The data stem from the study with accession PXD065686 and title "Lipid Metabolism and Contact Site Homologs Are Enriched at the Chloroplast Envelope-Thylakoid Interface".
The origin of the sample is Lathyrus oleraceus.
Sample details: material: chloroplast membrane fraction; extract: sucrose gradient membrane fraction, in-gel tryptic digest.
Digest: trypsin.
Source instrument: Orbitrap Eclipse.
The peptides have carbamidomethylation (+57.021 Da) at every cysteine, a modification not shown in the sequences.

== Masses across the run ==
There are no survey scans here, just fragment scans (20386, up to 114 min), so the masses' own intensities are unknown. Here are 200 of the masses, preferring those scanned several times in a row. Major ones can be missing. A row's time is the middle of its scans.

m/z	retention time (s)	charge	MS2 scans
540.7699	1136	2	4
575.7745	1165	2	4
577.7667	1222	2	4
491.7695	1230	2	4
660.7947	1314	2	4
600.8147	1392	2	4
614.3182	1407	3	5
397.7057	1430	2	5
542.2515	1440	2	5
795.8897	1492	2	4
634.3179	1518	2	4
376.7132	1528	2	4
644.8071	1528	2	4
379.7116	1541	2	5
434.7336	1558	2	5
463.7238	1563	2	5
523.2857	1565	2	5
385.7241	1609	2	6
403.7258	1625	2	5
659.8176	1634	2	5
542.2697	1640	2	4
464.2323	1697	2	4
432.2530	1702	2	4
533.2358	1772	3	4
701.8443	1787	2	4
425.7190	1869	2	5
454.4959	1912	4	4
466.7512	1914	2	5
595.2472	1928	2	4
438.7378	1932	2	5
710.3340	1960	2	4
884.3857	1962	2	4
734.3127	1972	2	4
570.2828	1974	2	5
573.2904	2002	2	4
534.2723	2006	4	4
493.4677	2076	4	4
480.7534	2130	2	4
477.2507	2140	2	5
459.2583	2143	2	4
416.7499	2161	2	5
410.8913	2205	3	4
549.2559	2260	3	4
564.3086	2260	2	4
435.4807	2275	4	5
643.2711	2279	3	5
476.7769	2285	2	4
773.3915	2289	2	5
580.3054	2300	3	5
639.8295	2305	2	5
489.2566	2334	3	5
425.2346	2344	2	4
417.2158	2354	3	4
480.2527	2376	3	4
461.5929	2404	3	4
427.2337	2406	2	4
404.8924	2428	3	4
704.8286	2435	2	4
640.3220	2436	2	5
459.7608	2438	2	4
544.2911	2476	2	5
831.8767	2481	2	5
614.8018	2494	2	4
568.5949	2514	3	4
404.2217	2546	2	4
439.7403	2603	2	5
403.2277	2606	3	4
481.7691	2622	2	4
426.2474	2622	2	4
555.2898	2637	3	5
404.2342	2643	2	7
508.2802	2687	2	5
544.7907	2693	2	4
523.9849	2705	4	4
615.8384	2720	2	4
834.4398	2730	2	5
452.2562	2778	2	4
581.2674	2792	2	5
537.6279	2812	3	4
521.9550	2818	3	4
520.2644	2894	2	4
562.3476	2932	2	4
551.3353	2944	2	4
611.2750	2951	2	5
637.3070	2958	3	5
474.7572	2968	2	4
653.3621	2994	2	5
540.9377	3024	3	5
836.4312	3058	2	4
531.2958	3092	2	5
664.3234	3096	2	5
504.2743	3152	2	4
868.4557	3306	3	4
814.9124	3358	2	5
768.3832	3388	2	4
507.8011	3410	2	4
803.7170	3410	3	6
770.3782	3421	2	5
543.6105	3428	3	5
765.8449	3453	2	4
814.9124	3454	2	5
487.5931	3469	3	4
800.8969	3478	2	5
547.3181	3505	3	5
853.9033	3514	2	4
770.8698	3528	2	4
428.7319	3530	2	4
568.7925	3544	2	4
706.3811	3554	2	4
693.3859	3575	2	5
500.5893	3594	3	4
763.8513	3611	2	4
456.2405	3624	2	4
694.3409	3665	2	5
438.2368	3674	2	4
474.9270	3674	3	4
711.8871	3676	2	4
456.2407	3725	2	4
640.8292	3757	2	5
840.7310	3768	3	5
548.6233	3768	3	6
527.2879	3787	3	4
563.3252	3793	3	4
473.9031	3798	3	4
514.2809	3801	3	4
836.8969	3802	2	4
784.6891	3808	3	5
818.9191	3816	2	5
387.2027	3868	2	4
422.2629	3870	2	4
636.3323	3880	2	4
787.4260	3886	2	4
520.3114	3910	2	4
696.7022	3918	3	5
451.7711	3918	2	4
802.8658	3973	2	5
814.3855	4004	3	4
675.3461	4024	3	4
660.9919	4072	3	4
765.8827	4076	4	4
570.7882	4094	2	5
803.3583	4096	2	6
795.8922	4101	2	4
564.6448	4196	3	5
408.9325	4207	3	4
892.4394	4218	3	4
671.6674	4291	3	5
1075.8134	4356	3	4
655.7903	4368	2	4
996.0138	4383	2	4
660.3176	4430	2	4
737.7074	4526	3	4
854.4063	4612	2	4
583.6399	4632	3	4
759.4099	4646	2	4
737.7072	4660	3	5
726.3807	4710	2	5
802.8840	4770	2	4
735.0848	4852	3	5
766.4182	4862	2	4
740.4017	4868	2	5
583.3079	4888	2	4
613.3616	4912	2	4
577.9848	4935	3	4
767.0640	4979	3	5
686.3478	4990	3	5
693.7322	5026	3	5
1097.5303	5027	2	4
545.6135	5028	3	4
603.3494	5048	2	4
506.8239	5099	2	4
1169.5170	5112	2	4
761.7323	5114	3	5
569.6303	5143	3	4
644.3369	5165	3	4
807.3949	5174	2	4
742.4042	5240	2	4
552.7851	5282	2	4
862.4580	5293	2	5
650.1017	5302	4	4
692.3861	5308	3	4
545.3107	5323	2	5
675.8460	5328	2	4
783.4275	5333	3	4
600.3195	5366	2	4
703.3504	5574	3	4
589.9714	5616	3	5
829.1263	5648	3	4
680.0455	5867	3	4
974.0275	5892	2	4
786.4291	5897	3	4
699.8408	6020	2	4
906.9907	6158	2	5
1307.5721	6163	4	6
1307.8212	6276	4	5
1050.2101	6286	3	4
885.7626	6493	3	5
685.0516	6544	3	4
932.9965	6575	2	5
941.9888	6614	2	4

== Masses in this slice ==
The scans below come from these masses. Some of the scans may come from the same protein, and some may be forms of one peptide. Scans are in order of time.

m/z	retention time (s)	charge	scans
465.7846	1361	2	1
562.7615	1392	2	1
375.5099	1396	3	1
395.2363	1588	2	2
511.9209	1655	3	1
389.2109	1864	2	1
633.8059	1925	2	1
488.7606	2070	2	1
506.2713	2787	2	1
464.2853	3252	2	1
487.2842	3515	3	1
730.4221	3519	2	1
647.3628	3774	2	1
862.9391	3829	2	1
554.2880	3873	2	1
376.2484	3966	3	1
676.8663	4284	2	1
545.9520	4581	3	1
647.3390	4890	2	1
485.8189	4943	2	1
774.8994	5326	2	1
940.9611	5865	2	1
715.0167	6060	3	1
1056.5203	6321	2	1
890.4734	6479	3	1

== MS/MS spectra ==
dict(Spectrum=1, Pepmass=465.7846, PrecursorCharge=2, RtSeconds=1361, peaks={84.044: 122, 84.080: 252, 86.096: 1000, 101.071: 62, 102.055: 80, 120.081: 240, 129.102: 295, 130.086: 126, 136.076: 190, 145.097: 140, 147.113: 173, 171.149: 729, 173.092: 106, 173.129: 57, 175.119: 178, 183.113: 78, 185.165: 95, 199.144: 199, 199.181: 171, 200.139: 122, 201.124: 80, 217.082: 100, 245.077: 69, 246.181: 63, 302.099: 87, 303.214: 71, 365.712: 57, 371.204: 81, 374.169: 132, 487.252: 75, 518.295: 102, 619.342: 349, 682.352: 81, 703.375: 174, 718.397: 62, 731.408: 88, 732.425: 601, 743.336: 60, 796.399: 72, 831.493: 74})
Rank 1: VVITSNAVK, probability 0.99
Interpreted peaks: 84.080 -> immonium K-NH3 | 86.096 -> immonium L/I | 129.102 -> y1-H2O | 130.086 -> y1-NH3 | 147.113 -> y1 | 171.149 -> a2 | 199.144 -> b2 | 246.181 -> y2 | 374.169 -> int TSNA | 518.295 -> y5 | 619.342 -> y6 | 732.425 -> y7 | 831.493 -> y8

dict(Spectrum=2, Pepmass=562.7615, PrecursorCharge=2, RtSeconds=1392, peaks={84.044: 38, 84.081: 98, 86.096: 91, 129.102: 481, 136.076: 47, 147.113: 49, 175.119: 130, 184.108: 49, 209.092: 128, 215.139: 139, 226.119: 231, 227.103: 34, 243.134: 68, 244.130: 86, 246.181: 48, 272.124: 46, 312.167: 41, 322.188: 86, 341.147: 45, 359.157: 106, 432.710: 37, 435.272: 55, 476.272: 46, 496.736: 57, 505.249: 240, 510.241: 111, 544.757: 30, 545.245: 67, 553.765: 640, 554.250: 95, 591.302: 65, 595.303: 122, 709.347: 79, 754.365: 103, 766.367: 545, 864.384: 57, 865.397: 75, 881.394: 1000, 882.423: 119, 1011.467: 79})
Rank 1: DKDGNCLFR, probability 0.99
Interpreted peaks: 84.081 -> immonium K-NH3 | 86.096 -> immonium L/I | 175.119 -> y1 | 226.119 -> b2-H2O | 227.103 -> b2-NH3 | 244.130 -> b2 | 322.188 -> y2 | 341.147 -> b3-H2O | 359.157 -> b3 | 435.272 -> y3 | 496.736 -> y8-NH3^2 | 505.249 -> y8^2 | 554.250 -> precursor-NH3^2 | 595.303 -> y4 | 709.347 -> y5 | 766.367 -> y6 | 881.394 -> y7

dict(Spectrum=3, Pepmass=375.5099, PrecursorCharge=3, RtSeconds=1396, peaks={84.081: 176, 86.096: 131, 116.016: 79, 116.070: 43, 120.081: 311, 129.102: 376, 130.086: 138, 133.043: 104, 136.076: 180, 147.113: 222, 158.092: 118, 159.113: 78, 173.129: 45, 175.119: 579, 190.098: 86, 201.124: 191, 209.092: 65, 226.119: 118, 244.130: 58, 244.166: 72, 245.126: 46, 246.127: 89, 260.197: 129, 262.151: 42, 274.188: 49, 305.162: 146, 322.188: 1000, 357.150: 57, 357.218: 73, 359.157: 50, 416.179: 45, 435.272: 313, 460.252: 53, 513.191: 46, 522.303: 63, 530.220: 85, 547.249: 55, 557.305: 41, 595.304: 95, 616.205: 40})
The same neutral mass as scan 2, at another charge and at about the same time. Recurring here: scan 2's b2, b3, y1, y2, y3 and y4.
Rank 1: DKDGNCLFR, probability 0.98
Interpreted peaks: 84.081 -> immonium K-NH3 | 86.096 -> immonium L/I | 120.081 -> immonium F | 133.043 -> immonium C(cam) | 158.092 -> y1-NH3 | 175.119 -> y1 | 226.119 -> b2-H2O | 244.130 -> b2 | 305.162 -> y2-NH3 | 322.188 -> y2 | 359.157 -> b3 | 416.179 -> b4 | 435.272 -> y3 | 513.191 -> b5-NH3 | 530.220 -> b5 | 595.304 -> y4

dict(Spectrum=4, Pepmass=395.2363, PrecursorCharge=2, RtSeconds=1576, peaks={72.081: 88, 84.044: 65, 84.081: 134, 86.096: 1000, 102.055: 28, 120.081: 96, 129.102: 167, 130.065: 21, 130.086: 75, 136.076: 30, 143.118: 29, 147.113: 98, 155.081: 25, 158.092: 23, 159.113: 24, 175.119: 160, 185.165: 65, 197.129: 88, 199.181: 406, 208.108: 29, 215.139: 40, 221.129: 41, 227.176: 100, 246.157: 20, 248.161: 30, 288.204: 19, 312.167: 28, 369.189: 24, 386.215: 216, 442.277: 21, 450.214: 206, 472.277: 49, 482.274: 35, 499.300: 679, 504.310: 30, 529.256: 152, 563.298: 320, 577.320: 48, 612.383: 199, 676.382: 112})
Rank 1: ILIGM(ox)AR, probability 0.99
Interpreted peaks: 86.096 -> immonium L/I | 158.092 -> y1-NH3 | 175.119 -> y1 | 199.181 -> a2 | 227.176 -> b2 | 246.157 -> y2 | 386.215 -> y4-CH4SO | 450.214 -> y4 | 499.300 -> y5-CH4SO | 563.298 -> y5 | 612.383 -> y6-CH4SO | 676.382 -> y6

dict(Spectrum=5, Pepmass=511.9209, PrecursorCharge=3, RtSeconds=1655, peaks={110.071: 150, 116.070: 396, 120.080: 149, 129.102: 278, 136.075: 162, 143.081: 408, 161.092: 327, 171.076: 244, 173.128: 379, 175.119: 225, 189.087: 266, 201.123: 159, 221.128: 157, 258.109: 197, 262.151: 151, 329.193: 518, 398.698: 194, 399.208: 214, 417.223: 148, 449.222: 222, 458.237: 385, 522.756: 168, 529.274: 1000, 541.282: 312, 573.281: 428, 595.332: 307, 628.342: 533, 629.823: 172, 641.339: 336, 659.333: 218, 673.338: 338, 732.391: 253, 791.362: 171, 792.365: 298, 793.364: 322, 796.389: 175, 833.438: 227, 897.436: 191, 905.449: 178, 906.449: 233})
Rank 1: STSLTFTHM(ox)LHSR, probability 0.99
Interpreted peaks: 110.071 -> immonium H | 120.080 -> immonium F | 161.092 -> a2 | 171.076 -> b2-H2O | 175.119 -> y1 | 189.087 -> b2 | 258.109 -> b3-H2O | 262.151 -> y2 | 398.698 -> y6^2 | 399.208 -> y3 | 417.223 -> y7-CH4SO^2 | 449.222 -> y7^2 | 522.756 -> y8^2 | 541.282 -> y9-CH4SO^2 | 573.281 -> y9^2 | 595.332 -> y5-CH4SO | 629.823 -> y10^2 | 641.339 -> y11-CH4SO^2 | 659.333 -> y5 | 673.338 -> y11^2 | 732.391 -> y6-CH4SO | 796.389 -> y6 | 833.438 -> y7-CH4SO | 897.436 -> y7
Apparently also in the isolation window: LKM(ox)EGSEIVAEGPR, charge 3, m/z 511.26; its peaks: 329.193 -> y3 | 458.237 -> y4 | 529.274 -> y5 | 628.342 -> y6 | 791.362 -> b7

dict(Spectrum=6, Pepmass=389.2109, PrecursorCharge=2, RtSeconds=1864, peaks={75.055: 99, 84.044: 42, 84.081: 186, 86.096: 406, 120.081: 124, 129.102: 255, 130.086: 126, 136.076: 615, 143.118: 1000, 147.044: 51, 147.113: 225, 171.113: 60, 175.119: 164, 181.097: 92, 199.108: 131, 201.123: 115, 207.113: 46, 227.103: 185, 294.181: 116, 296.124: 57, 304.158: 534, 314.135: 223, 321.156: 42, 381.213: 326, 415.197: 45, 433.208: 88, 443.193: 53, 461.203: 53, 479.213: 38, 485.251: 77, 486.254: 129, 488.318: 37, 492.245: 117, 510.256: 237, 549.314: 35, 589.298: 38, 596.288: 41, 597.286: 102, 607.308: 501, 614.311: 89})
Rank 1: GIPESFK, probability 0.98
Interpreted peaks: 84.044 -> immonium E-H2O | 84.081 -> immonium K-NH3 | 86.096 -> immonium L/I | 120.081 -> immonium F | 129.102 -> y1-H2O | 130.086 -> y1-NH3 | 143.118 -> a2 | 147.113 -> y1 | 171.113 -> b2 | 199.108 -> int PE-CO | 227.103 -> int PE | 294.181 -> y2 | 296.124 -> int PES-H2O | 304.158 -> y5^2 | 314.135 -> int PES | 381.213 -> y3 | 461.203 -> int PESF | 492.245 -> y4-H2O | 510.256 -> y4 | 589.298 -> y5-H2O | 607.308 -> y5

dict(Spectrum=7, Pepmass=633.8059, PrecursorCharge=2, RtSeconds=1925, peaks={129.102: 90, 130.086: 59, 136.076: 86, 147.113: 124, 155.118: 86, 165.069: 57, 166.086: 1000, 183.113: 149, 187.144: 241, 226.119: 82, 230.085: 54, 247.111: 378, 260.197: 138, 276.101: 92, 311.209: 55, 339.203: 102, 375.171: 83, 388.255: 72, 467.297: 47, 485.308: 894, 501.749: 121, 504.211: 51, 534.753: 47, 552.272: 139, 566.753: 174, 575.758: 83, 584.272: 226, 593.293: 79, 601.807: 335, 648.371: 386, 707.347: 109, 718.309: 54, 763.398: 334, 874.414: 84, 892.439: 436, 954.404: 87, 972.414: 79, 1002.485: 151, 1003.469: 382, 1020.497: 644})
Rank 1: VM(ox)QEDYPGALK, probability 0.99
Interpreted peaks: 129.102 -> y1-H2O | 130.086 -> y1-NH3 | 136.076 -> immonium Y | 147.113 -> y1 | 183.113 -> b2-CH4SO | 226.119 -> int PGA | 247.111 -> b2 | 260.197 -> y2 | 276.101 -> int M(ox)Q | 339.203 -> int PGAL | 375.171 -> b3 | 388.255 -> y4 | 485.308 -> y5 | 501.749 -> y9-H2O^2 | 504.211 -> b4 | 552.272 -> y10-CH4SO^2 | 575.758 -> y10-NH3^2 | 584.272 -> y10^2 | 601.807 -> precursor-CH4SO^2 | 648.371 -> y6 | 718.309 -> b6-CH4SO | 763.398 -> y7 | 892.439 -> y8 | 1002.485 -> y9-H2O | 1003.469 -> y9-NH3 | 1020.497 -> y9

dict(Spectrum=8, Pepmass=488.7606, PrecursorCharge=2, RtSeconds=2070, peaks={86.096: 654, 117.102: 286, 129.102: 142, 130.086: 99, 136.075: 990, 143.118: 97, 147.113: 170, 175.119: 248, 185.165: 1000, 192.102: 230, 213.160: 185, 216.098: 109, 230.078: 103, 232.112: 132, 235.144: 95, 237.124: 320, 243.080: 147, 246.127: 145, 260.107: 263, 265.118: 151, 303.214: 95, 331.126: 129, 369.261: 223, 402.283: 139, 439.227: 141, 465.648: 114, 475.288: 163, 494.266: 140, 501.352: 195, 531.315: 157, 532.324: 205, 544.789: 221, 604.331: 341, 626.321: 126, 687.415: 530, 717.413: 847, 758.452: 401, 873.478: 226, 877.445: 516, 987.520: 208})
Rank 1: VCLENTLK, probability 0.99
Interpreted peaks: 86.096 -> immonium L/I | 129.102 -> y1-H2O | 130.086 -> y1-NH3 | 147.113 -> y1 | 232.112 -> a2 | 260.107 -> b2 | 439.227 -> y7^2 | 475.288 -> y4 | 604.331 -> y5 | 717.413 -> y6 | 877.445 -> y7

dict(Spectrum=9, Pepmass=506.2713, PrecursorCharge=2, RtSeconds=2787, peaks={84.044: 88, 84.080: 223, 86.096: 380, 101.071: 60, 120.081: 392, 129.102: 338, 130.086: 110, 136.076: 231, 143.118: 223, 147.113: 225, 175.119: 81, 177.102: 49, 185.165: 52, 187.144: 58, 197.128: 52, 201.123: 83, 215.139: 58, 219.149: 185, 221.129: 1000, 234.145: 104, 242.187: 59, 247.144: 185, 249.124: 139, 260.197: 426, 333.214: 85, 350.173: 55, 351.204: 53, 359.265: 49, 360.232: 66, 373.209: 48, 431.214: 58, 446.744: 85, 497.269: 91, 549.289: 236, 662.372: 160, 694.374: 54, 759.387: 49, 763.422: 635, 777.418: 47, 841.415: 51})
Rank 1: TFTLSEVSK, probability 0.99
Interpreted peaks: 84.044 -> immonium E-H2O | 84.080 -> immonium K-NH3 | 86.096 -> immonium L/I | 120.081 -> immonium F | 129.102 -> y1-H2O | 130.086 -> y1-NH3 | 147.113 -> y1 | 187.144 -> int TL-CO | 197.128 -> int TL-H2O | 201.123 -> int LS | 215.139 -> int TL | 221.129 -> a2 | 234.145 -> y2 | 249.124 -> b2 | 333.214 -> y3 | 350.173 -> b3 | 373.209 -> y7-H2O^2 | 431.214 -> int TLSE | 446.744 -> y8-H2O^2 | 497.269 -> precursor-H2O^2 | 549.289 -> y5 | 662.372 -> y6 | 763.422 -> y7

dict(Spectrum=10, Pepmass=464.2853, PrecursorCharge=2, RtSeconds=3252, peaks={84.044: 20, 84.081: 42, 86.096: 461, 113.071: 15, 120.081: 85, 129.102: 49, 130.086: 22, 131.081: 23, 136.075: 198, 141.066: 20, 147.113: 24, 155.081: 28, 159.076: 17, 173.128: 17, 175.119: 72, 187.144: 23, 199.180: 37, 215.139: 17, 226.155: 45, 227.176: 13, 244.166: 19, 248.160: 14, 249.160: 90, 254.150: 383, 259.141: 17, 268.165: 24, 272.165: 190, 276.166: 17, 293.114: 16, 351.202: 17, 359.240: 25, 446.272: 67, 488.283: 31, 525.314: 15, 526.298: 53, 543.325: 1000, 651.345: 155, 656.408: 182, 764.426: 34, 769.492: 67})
Rank 1: GTILPGITR, probability 0.99
Interpreted peaks: 86.096 -> immonium L/I | 131.081 -> a2 | 141.066 -> b2-H2O | 155.081 -> int PG | 159.076 -> b2 | 175.119 -> y1 | 187.144 -> int TI-CO | 199.180 -> int IL-CO | 215.139 -> int TI | 227.176 -> int IL | 244.166 -> a3 | 254.150 -> b3-H2O | 259.141 -> y2-NH3 | 268.165 -> int LPG | 276.166 -> y2 | 446.272 -> y4 | 525.314 -> y5-H2O | 526.298 -> y5-NH3 | 543.325 -> y5 | 656.408 -> y6 | 769.492 -> y7

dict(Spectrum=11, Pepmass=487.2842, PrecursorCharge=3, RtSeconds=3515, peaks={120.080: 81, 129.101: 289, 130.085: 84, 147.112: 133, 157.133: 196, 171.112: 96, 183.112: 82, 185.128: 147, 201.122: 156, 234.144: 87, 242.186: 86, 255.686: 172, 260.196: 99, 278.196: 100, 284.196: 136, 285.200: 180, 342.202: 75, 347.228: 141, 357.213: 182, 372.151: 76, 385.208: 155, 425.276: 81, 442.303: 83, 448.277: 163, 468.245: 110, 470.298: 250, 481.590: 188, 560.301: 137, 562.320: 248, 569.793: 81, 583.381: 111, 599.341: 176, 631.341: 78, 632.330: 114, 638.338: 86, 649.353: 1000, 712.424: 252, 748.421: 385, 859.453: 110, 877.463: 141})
Rank 1: LKDILEVSNTSLK, probability 0.99
Interpreted peaks: 129.101 -> y1-H2O | 130.085 -> y1-NH3 | 147.112 -> y1 | 183.112 -> int SL-H2O | 201.122 -> int SL | 242.186 -> b2 | 260.196 -> y2 | 342.202 -> int DIL | 347.228 -> y3 | 357.213 -> b3 | 442.303 -> a4 | 448.277 -> y4 | 470.298 -> b4 | 562.320 -> y5 | 583.381 -> b5 | 631.341 -> y6-H2O | 632.330 -> y6-NH3 | 649.353 -> y6 | 712.424 -> b6 | 748.421 -> y7 | 859.453 -> y8-H2O | 877.463 -> y8

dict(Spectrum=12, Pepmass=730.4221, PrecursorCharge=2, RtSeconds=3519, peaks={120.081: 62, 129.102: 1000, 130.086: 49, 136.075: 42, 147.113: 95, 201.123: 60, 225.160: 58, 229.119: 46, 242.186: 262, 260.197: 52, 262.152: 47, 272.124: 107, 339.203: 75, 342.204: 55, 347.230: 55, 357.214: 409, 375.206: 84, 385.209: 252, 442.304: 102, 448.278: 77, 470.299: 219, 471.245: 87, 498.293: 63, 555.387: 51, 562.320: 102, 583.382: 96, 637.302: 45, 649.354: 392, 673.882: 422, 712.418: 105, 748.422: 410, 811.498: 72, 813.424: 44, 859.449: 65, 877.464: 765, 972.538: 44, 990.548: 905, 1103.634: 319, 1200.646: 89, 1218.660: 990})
The same neutral mass as scan 11, at another charge and at about the same time. Recurring here: that scan's y1, y2, y3, y4, y5, y6, y7 and y8.
Rank 1: LKDILEVSNTSLK, probability 0.99
Interpreted peaks: 129.102 -> y1-H2O | 130.086 -> y1-NH3 | 147.113 -> y1 | 201.123 -> int SL | 225.160 -> b2-NH3 | 229.119 -> int DI | 242.186 -> b2 | 260.197 -> y2 | 339.203 -> b3-H2O | 342.204 -> int DIL | 347.230 -> y3 | 357.214 -> b3 | 442.304 -> a4 | 448.278 -> y4 | 470.299 -> b4 | 471.245 -> int DILE | 555.387 -> a5 | 562.320 -> y5 | 583.382 -> b5 | 649.354 -> y6 | 673.882 -> y12^2 | 712.418 -> b6 | 748.422 -> y7 | 811.498 -> b7 | 859.449 -> y8-H2O | 877.464 -> y8 | 972.538 -> y9-H2O | 990.548 -> y9 | 1103.634 -> y10 | 1200.646 -> b11 | 1218.660 -> y11

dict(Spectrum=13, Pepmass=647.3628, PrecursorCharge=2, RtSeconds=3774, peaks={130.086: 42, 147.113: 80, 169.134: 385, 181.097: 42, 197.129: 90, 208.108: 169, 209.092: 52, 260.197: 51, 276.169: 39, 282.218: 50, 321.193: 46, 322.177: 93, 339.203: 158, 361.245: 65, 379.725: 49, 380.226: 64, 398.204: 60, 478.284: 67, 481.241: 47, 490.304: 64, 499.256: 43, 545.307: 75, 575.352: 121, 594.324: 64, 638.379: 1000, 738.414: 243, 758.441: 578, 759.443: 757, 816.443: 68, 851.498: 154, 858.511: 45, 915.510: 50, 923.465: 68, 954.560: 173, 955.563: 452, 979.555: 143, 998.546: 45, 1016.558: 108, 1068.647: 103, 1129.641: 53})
Rank 1: VSQQLYSVLTR, probability 0.90
Interpreted peaks: 276.169 -> y2 | 545.307 -> y9-H2O^2 | 575.352 -> y5 | 738.414 -> y6 | 851.498 -> y7 | 979.555 -> y8
Apparently also in the isolation window: QPIPVPSNVTIK, charge 2, m/z 646.88; its peaks: 147.113 -> y1 | 260.197 -> y2 | 339.203 -> b3 | 361.245 -> y3 | 758.441 -> y7 | 954.560 -> y9

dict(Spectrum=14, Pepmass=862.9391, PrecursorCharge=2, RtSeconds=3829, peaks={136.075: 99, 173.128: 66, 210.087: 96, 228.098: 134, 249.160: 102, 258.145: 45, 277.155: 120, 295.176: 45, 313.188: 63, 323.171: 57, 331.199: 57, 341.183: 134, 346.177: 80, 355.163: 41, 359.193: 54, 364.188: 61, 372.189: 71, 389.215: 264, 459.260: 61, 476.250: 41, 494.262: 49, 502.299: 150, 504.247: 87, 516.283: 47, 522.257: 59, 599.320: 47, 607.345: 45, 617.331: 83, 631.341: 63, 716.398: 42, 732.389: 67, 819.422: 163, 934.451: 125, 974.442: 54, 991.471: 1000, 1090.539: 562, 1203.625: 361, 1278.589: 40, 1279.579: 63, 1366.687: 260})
Rank 1: GTSIYLVGDSTEINQK, probability 0.99
Interpreted peaks: 136.075 -> immonium Y | 228.098 -> b3-H2O | 249.160 -> int IY-CO | 258.145 -> y2-NH3 | 277.155 -> int IY | 331.199 -> a4 | 341.183 -> b4-H2O | 346.177 -> int SIY-H2O | 359.193 -> b4 | 364.188 -> int SIY | 372.189 -> y3-NH3 | 389.215 -> y3 | 494.262 -> a5 | 502.299 -> y4 | 504.247 -> b5-H2O | 522.257 -> b5 | 617.331 -> b6-H2O | 631.341 -> y5 | 716.398 -> b7-H2O | 732.389 -> y6 | 819.422 -> y7 | 934.451 -> y8 | 974.442 -> y9-NH3 | 991.471 -> y9 | 1090.539 -> y10 | 1203.625 -> y11 | 1366.687 -> y12

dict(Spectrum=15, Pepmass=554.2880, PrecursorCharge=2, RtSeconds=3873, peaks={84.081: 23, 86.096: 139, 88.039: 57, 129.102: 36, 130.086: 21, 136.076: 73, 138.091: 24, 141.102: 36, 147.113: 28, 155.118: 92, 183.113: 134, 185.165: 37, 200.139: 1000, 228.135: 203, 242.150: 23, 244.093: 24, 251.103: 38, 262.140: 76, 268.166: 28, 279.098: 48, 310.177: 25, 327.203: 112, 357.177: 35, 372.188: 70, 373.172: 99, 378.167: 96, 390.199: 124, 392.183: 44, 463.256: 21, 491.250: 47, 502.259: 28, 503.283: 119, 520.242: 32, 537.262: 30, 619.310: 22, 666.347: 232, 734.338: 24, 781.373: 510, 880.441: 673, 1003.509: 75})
Rank 1: NLVDYLQDK, probability 0.99
Interpreted peaks: 84.081 -> immonium K-NH3 | 86.096 -> immonium L/I | 88.039 -> immonium D | 129.102 -> y1-H2O | 130.086 -> y1-NH3 | 136.076 -> immonium Y | 147.113 -> y1 | 200.139 -> a2 | 228.135 -> b2 | 242.150 -> int LQ | 244.093 -> int QD | 251.103 -> int DY-CO | 262.140 -> y2 | 279.098 -> int DY | 310.177 -> b3-NH3 | 327.203 -> b3 | 357.177 -> int LQD | 372.188 -> y3-H2O | 373.172 -> y3-NH3 | 378.167 -> int VDY | 390.199 -> y3 | 392.183 -> int DYL | 491.250 -> int LVDY | 503.283 -> y4 | 520.242 -> int DYLQ | 666.347 -> y5 | 781.373 -> y6 | 880.441 -> y7

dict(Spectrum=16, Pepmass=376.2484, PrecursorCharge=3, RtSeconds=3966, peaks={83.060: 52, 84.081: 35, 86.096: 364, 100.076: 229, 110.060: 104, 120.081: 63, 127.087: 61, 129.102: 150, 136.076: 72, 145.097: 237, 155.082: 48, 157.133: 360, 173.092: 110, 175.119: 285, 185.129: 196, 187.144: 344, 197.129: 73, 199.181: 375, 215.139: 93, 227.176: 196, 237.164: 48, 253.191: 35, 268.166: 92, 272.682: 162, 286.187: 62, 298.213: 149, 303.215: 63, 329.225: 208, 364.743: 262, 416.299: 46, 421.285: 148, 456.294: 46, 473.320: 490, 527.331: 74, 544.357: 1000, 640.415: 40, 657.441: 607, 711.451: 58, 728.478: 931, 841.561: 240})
Rank 1: ATLLALAGLKR, probability 0.99
Interpreted peaks: 84.081 -> immonium K-NH3 | 86.096 -> immonium L/I | 145.097 -> a2 | 155.082 -> b2-H2O | 157.133 -> int LA-CO | 173.092 -> b2 | 175.119 -> y1 | 185.129 -> int LA | 187.144 -> int TL-CO | 197.129 -> int TL-H2O | 199.181 -> int LL-CO | 215.139 -> int TL | 227.176 -> int LL | 237.164 -> y4^2 | 268.166 -> b3-H2O | 272.682 -> y5^2 | 286.187 -> y2-NH3 | 298.213 -> int LLA | 303.215 -> y2 | 329.225 -> y6^2 | 364.743 -> y7^2 | 416.299 -> y3 | 421.285 -> y8^2 | 456.294 -> y4-NH3 | 473.320 -> y4 | 527.331 -> y5-NH3 | 544.357 -> y5 | 640.415 -> y6-NH3 | 657.441 -> y6 | 728.478 -> y7 | 841.561 -> y8

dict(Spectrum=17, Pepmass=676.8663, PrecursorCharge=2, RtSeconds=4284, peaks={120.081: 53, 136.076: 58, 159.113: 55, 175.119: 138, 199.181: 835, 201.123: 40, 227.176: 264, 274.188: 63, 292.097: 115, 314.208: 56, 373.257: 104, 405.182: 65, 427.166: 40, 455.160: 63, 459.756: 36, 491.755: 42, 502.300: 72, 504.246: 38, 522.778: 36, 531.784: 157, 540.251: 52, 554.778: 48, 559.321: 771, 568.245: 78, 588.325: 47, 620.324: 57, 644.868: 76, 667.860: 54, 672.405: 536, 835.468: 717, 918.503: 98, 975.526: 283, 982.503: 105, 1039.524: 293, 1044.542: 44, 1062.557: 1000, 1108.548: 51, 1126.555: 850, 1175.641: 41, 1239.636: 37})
Rank 1: LLSGM(ox)YLGEVVR, probability 0.95
Interpreted peaks: 136.076 -> immonium Y | 175.119 -> y1 | 199.181 -> a2 | 201.123 -> int LS | 227.176 -> b2 | 274.188 -> y2 | 292.097 -> int SGM(ox) | 314.208 -> b3 | 373.257 -> y3 | 405.182 -> int LSGM(ox) | 455.160 -> int SGM(ox)Y | 459.756 -> y8-CH4SO^2 | 491.755 -> y8^2 | 502.300 -> y4 | 554.778 -> y10-H2O^2 | 559.321 -> y5 | 588.325 -> y11-CH4SO^2 | 620.324 -> y11^2 | 644.868 -> precursor-CH4SO^2 | 667.860 -> precursor-H2O^2 | 672.405 -> y6 | 835.468 -> y7 | 918.503 -> y8-CH4SO | 975.526 -> y9-CH4SO | 982.503 -> y8 | 1039.524 -> y9 | 1062.557 -> y10-CH4SO | 1108.548 -> y10-H2O | 1126.555 -> y10 | 1175.641 -> y11-CH4SO | 1239.636 -> y11

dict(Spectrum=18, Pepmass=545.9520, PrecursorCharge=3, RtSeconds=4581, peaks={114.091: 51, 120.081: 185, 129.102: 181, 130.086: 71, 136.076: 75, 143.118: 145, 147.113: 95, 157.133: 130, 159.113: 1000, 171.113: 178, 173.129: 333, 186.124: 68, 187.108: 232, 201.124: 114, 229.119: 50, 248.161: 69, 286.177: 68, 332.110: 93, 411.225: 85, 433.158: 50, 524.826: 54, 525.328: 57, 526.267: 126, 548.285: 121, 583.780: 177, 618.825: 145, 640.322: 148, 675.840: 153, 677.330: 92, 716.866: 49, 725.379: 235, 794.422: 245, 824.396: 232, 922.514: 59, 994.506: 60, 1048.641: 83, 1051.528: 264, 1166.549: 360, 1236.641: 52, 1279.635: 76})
Rank 1: SVVALDGGLFEHYTK, probability 0.99
Interpreted peaks: 120.081 -> immonium F | 129.102 -> y1-H2O | 130.086 -> y1-NH3 | 136.076 -> immonium Y | 143.118 -> int VA-CO | 147.113 -> y1 | 159.113 -> a2 | 171.113 -> int VA | 187.108 -> b2 | 201.124 -> int LD-CO | 229.119 -> int LD | 248.161 -> y2 | 286.177 -> b3 | 411.225 -> y3 | 526.267 -> y9^2 | 548.285 -> y4 | 583.780 -> y10^2 | 640.322 -> y11^2 | 675.840 -> y12^2 | 677.330 -> y5 | 716.866 -> y13-NH3^2 | 725.379 -> y13^2 | 824.396 -> y6 | 994.506 -> y8 | 1051.528 -> y9 | 1166.549 -> y10 | 1279.635 -> y11

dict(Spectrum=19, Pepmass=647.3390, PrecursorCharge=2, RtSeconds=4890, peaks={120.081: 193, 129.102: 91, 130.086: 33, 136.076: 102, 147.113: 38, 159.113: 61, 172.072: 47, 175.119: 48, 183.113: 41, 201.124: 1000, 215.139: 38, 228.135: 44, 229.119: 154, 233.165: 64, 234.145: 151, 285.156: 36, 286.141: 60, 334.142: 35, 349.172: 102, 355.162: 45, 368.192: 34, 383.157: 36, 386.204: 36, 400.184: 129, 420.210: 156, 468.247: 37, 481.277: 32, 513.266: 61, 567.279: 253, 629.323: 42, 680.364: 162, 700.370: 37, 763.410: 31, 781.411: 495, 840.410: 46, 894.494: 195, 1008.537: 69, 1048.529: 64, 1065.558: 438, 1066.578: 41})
Rank 1: DIGNITLFADSK, probability 0.99
Interpreted peaks: 120.081 -> immonium F | 129.102 -> y1-H2O | 130.086 -> y1-NH3 | 147.113 -> y1 | 172.072 -> int GN | 201.124 -> a2 | 215.139 -> int IT | 228.135 -> int NI | 229.119 -> b2 | 234.145 -> y2 | 285.156 -> int IGN | 286.141 -> b3 | 334.142 -> int FAD | 349.172 -> y3 | 383.157 -> b4-NH3 | 386.204 -> int GNIT | 400.184 -> b4 | 420.210 -> y4 | 513.266 -> b5 | 567.279 -> y5 | 680.364 -> y6 | 781.411 -> y7 | 894.494 -> y8 | 1008.537 -> y9 | 1048.529 -> y10-NH3 | 1065.558 -> y10

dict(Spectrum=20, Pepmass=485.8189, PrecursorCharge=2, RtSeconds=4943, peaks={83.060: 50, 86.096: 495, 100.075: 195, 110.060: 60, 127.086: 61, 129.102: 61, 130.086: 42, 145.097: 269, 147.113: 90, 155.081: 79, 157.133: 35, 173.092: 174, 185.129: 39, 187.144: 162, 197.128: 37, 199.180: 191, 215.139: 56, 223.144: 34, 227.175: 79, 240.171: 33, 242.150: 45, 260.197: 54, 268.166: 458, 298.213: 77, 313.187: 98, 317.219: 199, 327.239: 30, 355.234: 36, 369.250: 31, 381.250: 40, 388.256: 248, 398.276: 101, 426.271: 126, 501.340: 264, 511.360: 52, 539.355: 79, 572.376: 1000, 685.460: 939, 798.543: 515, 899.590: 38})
Compared with scan 16, the neutral mass is about 156.10 Da lighter. The peaks in common include that scan's b2. Shifted by that mass: scan 16's y2 to 147.113 (y1 here), y3 to 260.197 (y2 here), y4 to 317.219 (y3 here), y5 to 388.256 (y4 here), y6 to 501.340 (y5 here).
Rank 1: ATLLALAGLK, probability 0.99
Interpreted peaks: 86.096 -> immonium L/I | 129.102 -> y1-H2O | 130.086 -> y1-NH3 | 145.097 -> a2 | 147.113 -> y1 | 155.081 -> b2-H2O | 157.133 -> int LA-CO | 173.092 -> b2 | 185.129 -> int LA | 187.144 -> int TL-CO | 197.128 -> int TL-H2O | 199.180 -> int LL-CO | 215.139 -> int TL | 227.175 -> int LL | 242.150 -> int LAG | 260.197 -> y2 | 268.166 -> b3-H2O | 298.213 -> int LLA | 313.187 -> int ALAG | 317.219 -> y3 | 355.234 -> int LAGL | 369.250 -> int LALA | 381.250 -> b4-H2O | 388.256 -> y4 | 501.340 -> y5 | 572.376 -> y6 | 685.460 -> y7 | 798.543 -> y8 | 899.590 -> y9

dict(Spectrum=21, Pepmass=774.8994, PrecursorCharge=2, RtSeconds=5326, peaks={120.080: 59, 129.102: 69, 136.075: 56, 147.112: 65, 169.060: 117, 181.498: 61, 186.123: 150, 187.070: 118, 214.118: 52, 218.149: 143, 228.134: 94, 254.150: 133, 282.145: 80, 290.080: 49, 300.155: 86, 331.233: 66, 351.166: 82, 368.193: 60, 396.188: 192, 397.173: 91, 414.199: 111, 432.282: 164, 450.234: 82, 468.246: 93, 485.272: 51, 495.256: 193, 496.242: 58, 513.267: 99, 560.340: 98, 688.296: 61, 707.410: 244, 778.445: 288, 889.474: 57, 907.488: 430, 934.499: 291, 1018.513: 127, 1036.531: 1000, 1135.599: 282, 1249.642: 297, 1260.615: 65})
Rank 1: EGINVEEAFQTIAK, probability 0.99
Interpreted peaks: 120.080 -> immonium F | 129.102 -> y1-H2O | 147.112 -> y1 | 169.060 -> b2-H2O | 186.123 -> int NV-CO | 187.070 -> b2 | 214.118 -> int NV | 218.149 -> y2 | 228.134 -> int IN | 282.145 -> b3-H2O | 300.155 -> b3 | 331.233 -> y3 | 396.188 -> b4-H2O | 397.173 -> b4-NH3 | 414.199 -> b4 | 432.282 -> y4 | 485.272 -> a5 | 495.256 -> b5-H2O | 496.242 -> b5-NH3 | 513.267 -> b5 | 560.340 -> y5 | 707.410 -> y6 | 778.445 -> y7 | 889.474 -> y8-H2O | 907.488 -> y8 | 1018.513 -> y9-H2O | 1036.531 -> y9 | 1135.599 -> y10 | 1249.642 -> y11

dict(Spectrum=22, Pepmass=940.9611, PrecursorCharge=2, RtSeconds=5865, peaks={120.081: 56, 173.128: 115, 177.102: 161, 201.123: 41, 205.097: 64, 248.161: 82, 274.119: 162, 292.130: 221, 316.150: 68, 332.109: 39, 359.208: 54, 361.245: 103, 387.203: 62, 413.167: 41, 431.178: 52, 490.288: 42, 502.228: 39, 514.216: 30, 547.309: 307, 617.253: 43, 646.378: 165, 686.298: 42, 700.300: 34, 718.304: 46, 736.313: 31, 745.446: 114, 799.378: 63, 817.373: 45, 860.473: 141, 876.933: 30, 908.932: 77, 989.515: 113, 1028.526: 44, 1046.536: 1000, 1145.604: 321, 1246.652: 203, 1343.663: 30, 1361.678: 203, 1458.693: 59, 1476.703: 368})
Rank 1: GFSIDDTVGEDVVGELTK, probability 0.99
Interpreted peaks: 120.081 -> immonium F | 173.128 -> int SI-CO | 177.102 -> a2 | 201.123 -> int SI | 205.097 -> b2 | 248.161 -> y2 | 274.119 -> b3-H2O | 292.130 -> b3 | 316.150 -> int SID | 332.109 -> int DDT | 361.245 -> y3 | 387.203 -> b4-H2O | 431.178 -> int SIDD | 490.288 -> y4 | 502.228 -> b5-H2O | 547.309 -> y5 | 617.253 -> b6-H2O | 646.378 -> y6 | 718.304 -> b7-H2O | 736.313 -> b7 | 745.446 -> y7 | 817.373 -> b8-H2O | 860.473 -> y8 | 989.515 -> y9 | 1028.526 -> y10-H2O | 1046.536 -> y10 | 1145.604 -> y11 | 1246.652 -> y12 | 1343.663 -> y13-H2O | 1361.678 -> y13 | 1458.693 -> y14-H2O | 1476.703 -> y14

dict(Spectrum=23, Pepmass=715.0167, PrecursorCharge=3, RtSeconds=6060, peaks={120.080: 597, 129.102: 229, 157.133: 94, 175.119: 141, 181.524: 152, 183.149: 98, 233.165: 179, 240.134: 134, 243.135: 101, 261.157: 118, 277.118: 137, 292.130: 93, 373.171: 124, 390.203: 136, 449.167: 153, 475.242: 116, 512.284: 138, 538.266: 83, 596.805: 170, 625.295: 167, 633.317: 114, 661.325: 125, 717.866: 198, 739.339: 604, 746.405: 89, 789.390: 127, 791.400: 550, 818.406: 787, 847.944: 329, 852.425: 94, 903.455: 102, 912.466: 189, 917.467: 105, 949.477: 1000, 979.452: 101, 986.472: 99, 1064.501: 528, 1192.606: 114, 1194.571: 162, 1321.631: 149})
Rank 1: N(deam)GFELFLEKDPLNSEAYR, probability 0.90
Interpreted peaks: 120.080 -> immonium F | 175.119 -> y1 | 243.135 -> int EL | 277.118 -> int FE | 292.130 -> a3 | 373.171 -> int EKD | 390.203 -> int FEL | 449.167 -> b4 | 475.242 -> y8^2 | 538.266 -> y4 | 596.805 -> y10^2 | 625.295 -> y5 | 661.325 -> y11^2 | 717.866 -> y12^2 | 739.339 -> y6 | 791.400 -> y13^2 | 847.944 -> y14^2 | 852.425 -> y7 | 903.455 -> y15-H2O^2 | 912.466 -> y15^2 | 949.477 -> y8 | 1064.501 -> y9 | 1192.606 -> y10 | 1194.571 -> b10 | 1321.631 -> y11

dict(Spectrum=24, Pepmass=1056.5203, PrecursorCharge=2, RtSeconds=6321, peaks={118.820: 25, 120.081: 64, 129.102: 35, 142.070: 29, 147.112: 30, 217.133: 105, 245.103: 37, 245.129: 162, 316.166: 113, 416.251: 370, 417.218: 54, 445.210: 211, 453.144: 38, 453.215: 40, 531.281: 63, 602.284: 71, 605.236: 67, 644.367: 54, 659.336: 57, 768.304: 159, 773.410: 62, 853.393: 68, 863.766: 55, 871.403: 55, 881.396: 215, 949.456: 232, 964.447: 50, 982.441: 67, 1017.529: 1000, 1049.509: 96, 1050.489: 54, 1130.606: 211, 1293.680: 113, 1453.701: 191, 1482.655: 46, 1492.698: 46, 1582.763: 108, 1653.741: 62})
Rank 1: LTPFAECYIPFEIDPTAK, probability 0.99
Interpreted peaks: 120.081 -> immonium F | 129.102 -> y1-H2O | 147.112 -> y1 | 217.133 -> int PF-CO | 245.129 -> int PF | 316.166 -> int PFA | 416.251 -> y4 | 417.218 -> int TPFA | 445.210 -> int PFAE | 453.144 -> int ECY | 531.281 -> y5 | 602.284 -> int PFEID | 644.367 -> y6 | 659.336 -> b6 | 768.304 -> int PFAECY | 773.410 -> y7 | 949.456 -> y16^2 | 982.441 -> b8 | 1017.529 -> y9 | 1130.606 -> y10 | 1293.680 -> y11 | 1453.701 -> y12 | 1582.763 -> y13

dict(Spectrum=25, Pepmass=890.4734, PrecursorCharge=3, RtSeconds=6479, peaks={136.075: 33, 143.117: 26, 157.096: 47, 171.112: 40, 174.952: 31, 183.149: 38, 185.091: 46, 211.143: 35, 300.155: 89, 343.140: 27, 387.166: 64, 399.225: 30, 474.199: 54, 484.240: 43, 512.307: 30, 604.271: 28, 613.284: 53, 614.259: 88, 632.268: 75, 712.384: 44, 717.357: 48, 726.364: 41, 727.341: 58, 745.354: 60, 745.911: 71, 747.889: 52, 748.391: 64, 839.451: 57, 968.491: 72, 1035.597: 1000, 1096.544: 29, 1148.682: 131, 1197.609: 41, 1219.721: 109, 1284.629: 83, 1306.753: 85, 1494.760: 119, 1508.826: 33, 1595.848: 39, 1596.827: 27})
Rank 1: VAEVLATGLGYTPLSTQELLESYSK, probability 0.99
Interpreted peaks: 136.075 -> immonium Y | 143.117 -> a2 | 171.112 -> b2 | 300.155 -> b3 | 399.225 -> b4 | 484.240 -> y4 | 512.307 -> b5 | 613.284 -> y5 | 726.364 -> y6 | 747.889 -> y13^2 | 748.391 -> y13^2 iso1 | 839.451 -> y7 | 968.491 -> y8 | 1096.544 -> y9 | 1197.609 -> y10 | 1284.629 -> y11 | 1494.760 -> y13

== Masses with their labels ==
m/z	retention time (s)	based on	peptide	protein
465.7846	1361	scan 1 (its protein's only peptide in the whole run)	VVITSNAVK	acetate--CoA ligase (A0A9D4Y095) (rests on one peptide)
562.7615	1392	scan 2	DKDGNCLFR	HEMC
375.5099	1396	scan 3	DKDGNCLFR	HEMC
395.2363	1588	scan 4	ILIGM(ox)AR	Acetyltransferase tap2 (A0A9D5AYK9)
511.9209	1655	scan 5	STSLTFTHM(ox)LHSR	Stress-response A/B barrel domain-containing protein (A0A9D4X7K7)
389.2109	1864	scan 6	GIPESFK	Stress-response A/B barrel domain-containing protein (A0A9D4X7K7)
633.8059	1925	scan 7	VM(ox)QEDYPGALK	Protein SLOW GREEN 1, chloroplastic (A0A9D5A511)
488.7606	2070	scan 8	VCLENTLK	Phosphotransferase (A0A9D4VGX1)
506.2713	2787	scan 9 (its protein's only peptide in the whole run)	TFTLSEVSK	Cytochrome b5 heme-binding domain-containing protein (A0A9D4VWP6) (rests on one peptide)
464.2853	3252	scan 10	GTILPGITR	Branched-chain-amino-acid aminotransferase (A0A9D4YKT3)
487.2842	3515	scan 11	LKDILEVSNTSLK	Phosphotransferase (A0A9D4VGX1)
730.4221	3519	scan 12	LKDILEVSNTSLK	Phosphotransferase (A0A9D4VGX1)
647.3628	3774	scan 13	VSQQLYSVLTR	Branched-chain-amino-acid aminotransferase (A0A9D4YKT3)
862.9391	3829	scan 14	GTSIYLVGDSTEINQK	Inactive shikimate kinase like 2 (A0A9D5BBV2)
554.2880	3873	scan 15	NLVDYLQDK	60S ribosomal protein L12 (A0A9D5BEX2)
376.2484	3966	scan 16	ATLLALAGLKR	HEMC
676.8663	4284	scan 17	LLSGM(ox)YLGEVVR	Phosphotransferase (A0A9D4VGX1)
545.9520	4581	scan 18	SVVALDGGLFEHYTK	Phosphotransferase (A0A9D4VGX1)
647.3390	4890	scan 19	DIGNITLFADSK	Acetyltransferase tap2 (A0A9D5AYK9)
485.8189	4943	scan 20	ATLLALAGLK	HEMC
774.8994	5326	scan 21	EGINVEEAFQTIAK	Ras-related protein Rab7 (P31022)
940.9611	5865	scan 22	GFSIDDTVGEDVVGELTK	Phosphotransferase (A0A9D4VGX1)
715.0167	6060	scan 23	N(deam)GFELFLEKDPLNSEAYR	Protein SLOW GREEN 1, chloroplastic (A0A9D5A511)
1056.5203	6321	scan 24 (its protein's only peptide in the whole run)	LTPFAECYIPFEIDPTAK	phospholipid:diacylglycerol acyltransferase (A0A9D5AXN6) (rests on one peptide)
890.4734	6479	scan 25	VAEVLATGLGYTPLSTQELLESYSK	Inactive shikimate kinase like 2 (A0A9D5BBV2)

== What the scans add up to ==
- Scans 2, 3, 16 and 20: 3 peptides of Porphobilinogen deaminase, chloroplastic (HEMC, Q43082). These scans cover residues 227-237 and 314-322 of its 369 residues.
- Scans 4 and 19: 2 peptides of Acetyltransferase tap2 (KIW84_033881, A0A9D5AYK9). These scans cover residues 214-220 and 261-272 of its 298 residues.
- Scans 5 and 6: 2 peptides of Stress-response A/B barrel domain-containing protein (KIW84_040625, A0A9D4X7K7). These scans cover residues 94-106 and 182-188 of its 263 residues.
- Scans 7 and 23: 2 peptides of Protein SLOW GREEN 1, chloroplastic (KIW84_061846, A0A9D5A511). These scans cover residues 214-231 and 279-289 of its 362 residues.
- Scans 8, 11, 12, 17, 18 and 22: 5 peptides of Phosphotransferase (KIW84_070475, A0A9D4VGX1). These scans cover residues 196-213, 317-328, 378-390, 434-448 and 451-458 of its 498 residues.
- Scans 10 and 13: 2 peptides of Branched-chain-amino-acid aminotransferase (KIW84_025056, A0A9D4YKT3). These scans cover residues 313-321 and 382-392 of its 409 residues.
- Scans 14 and 25: 2 peptides of Inactive shikimate kinase like 2 (KIW84_024015, A0A9D5BBV2). These scans cover residues 175-215 of its 377 residues.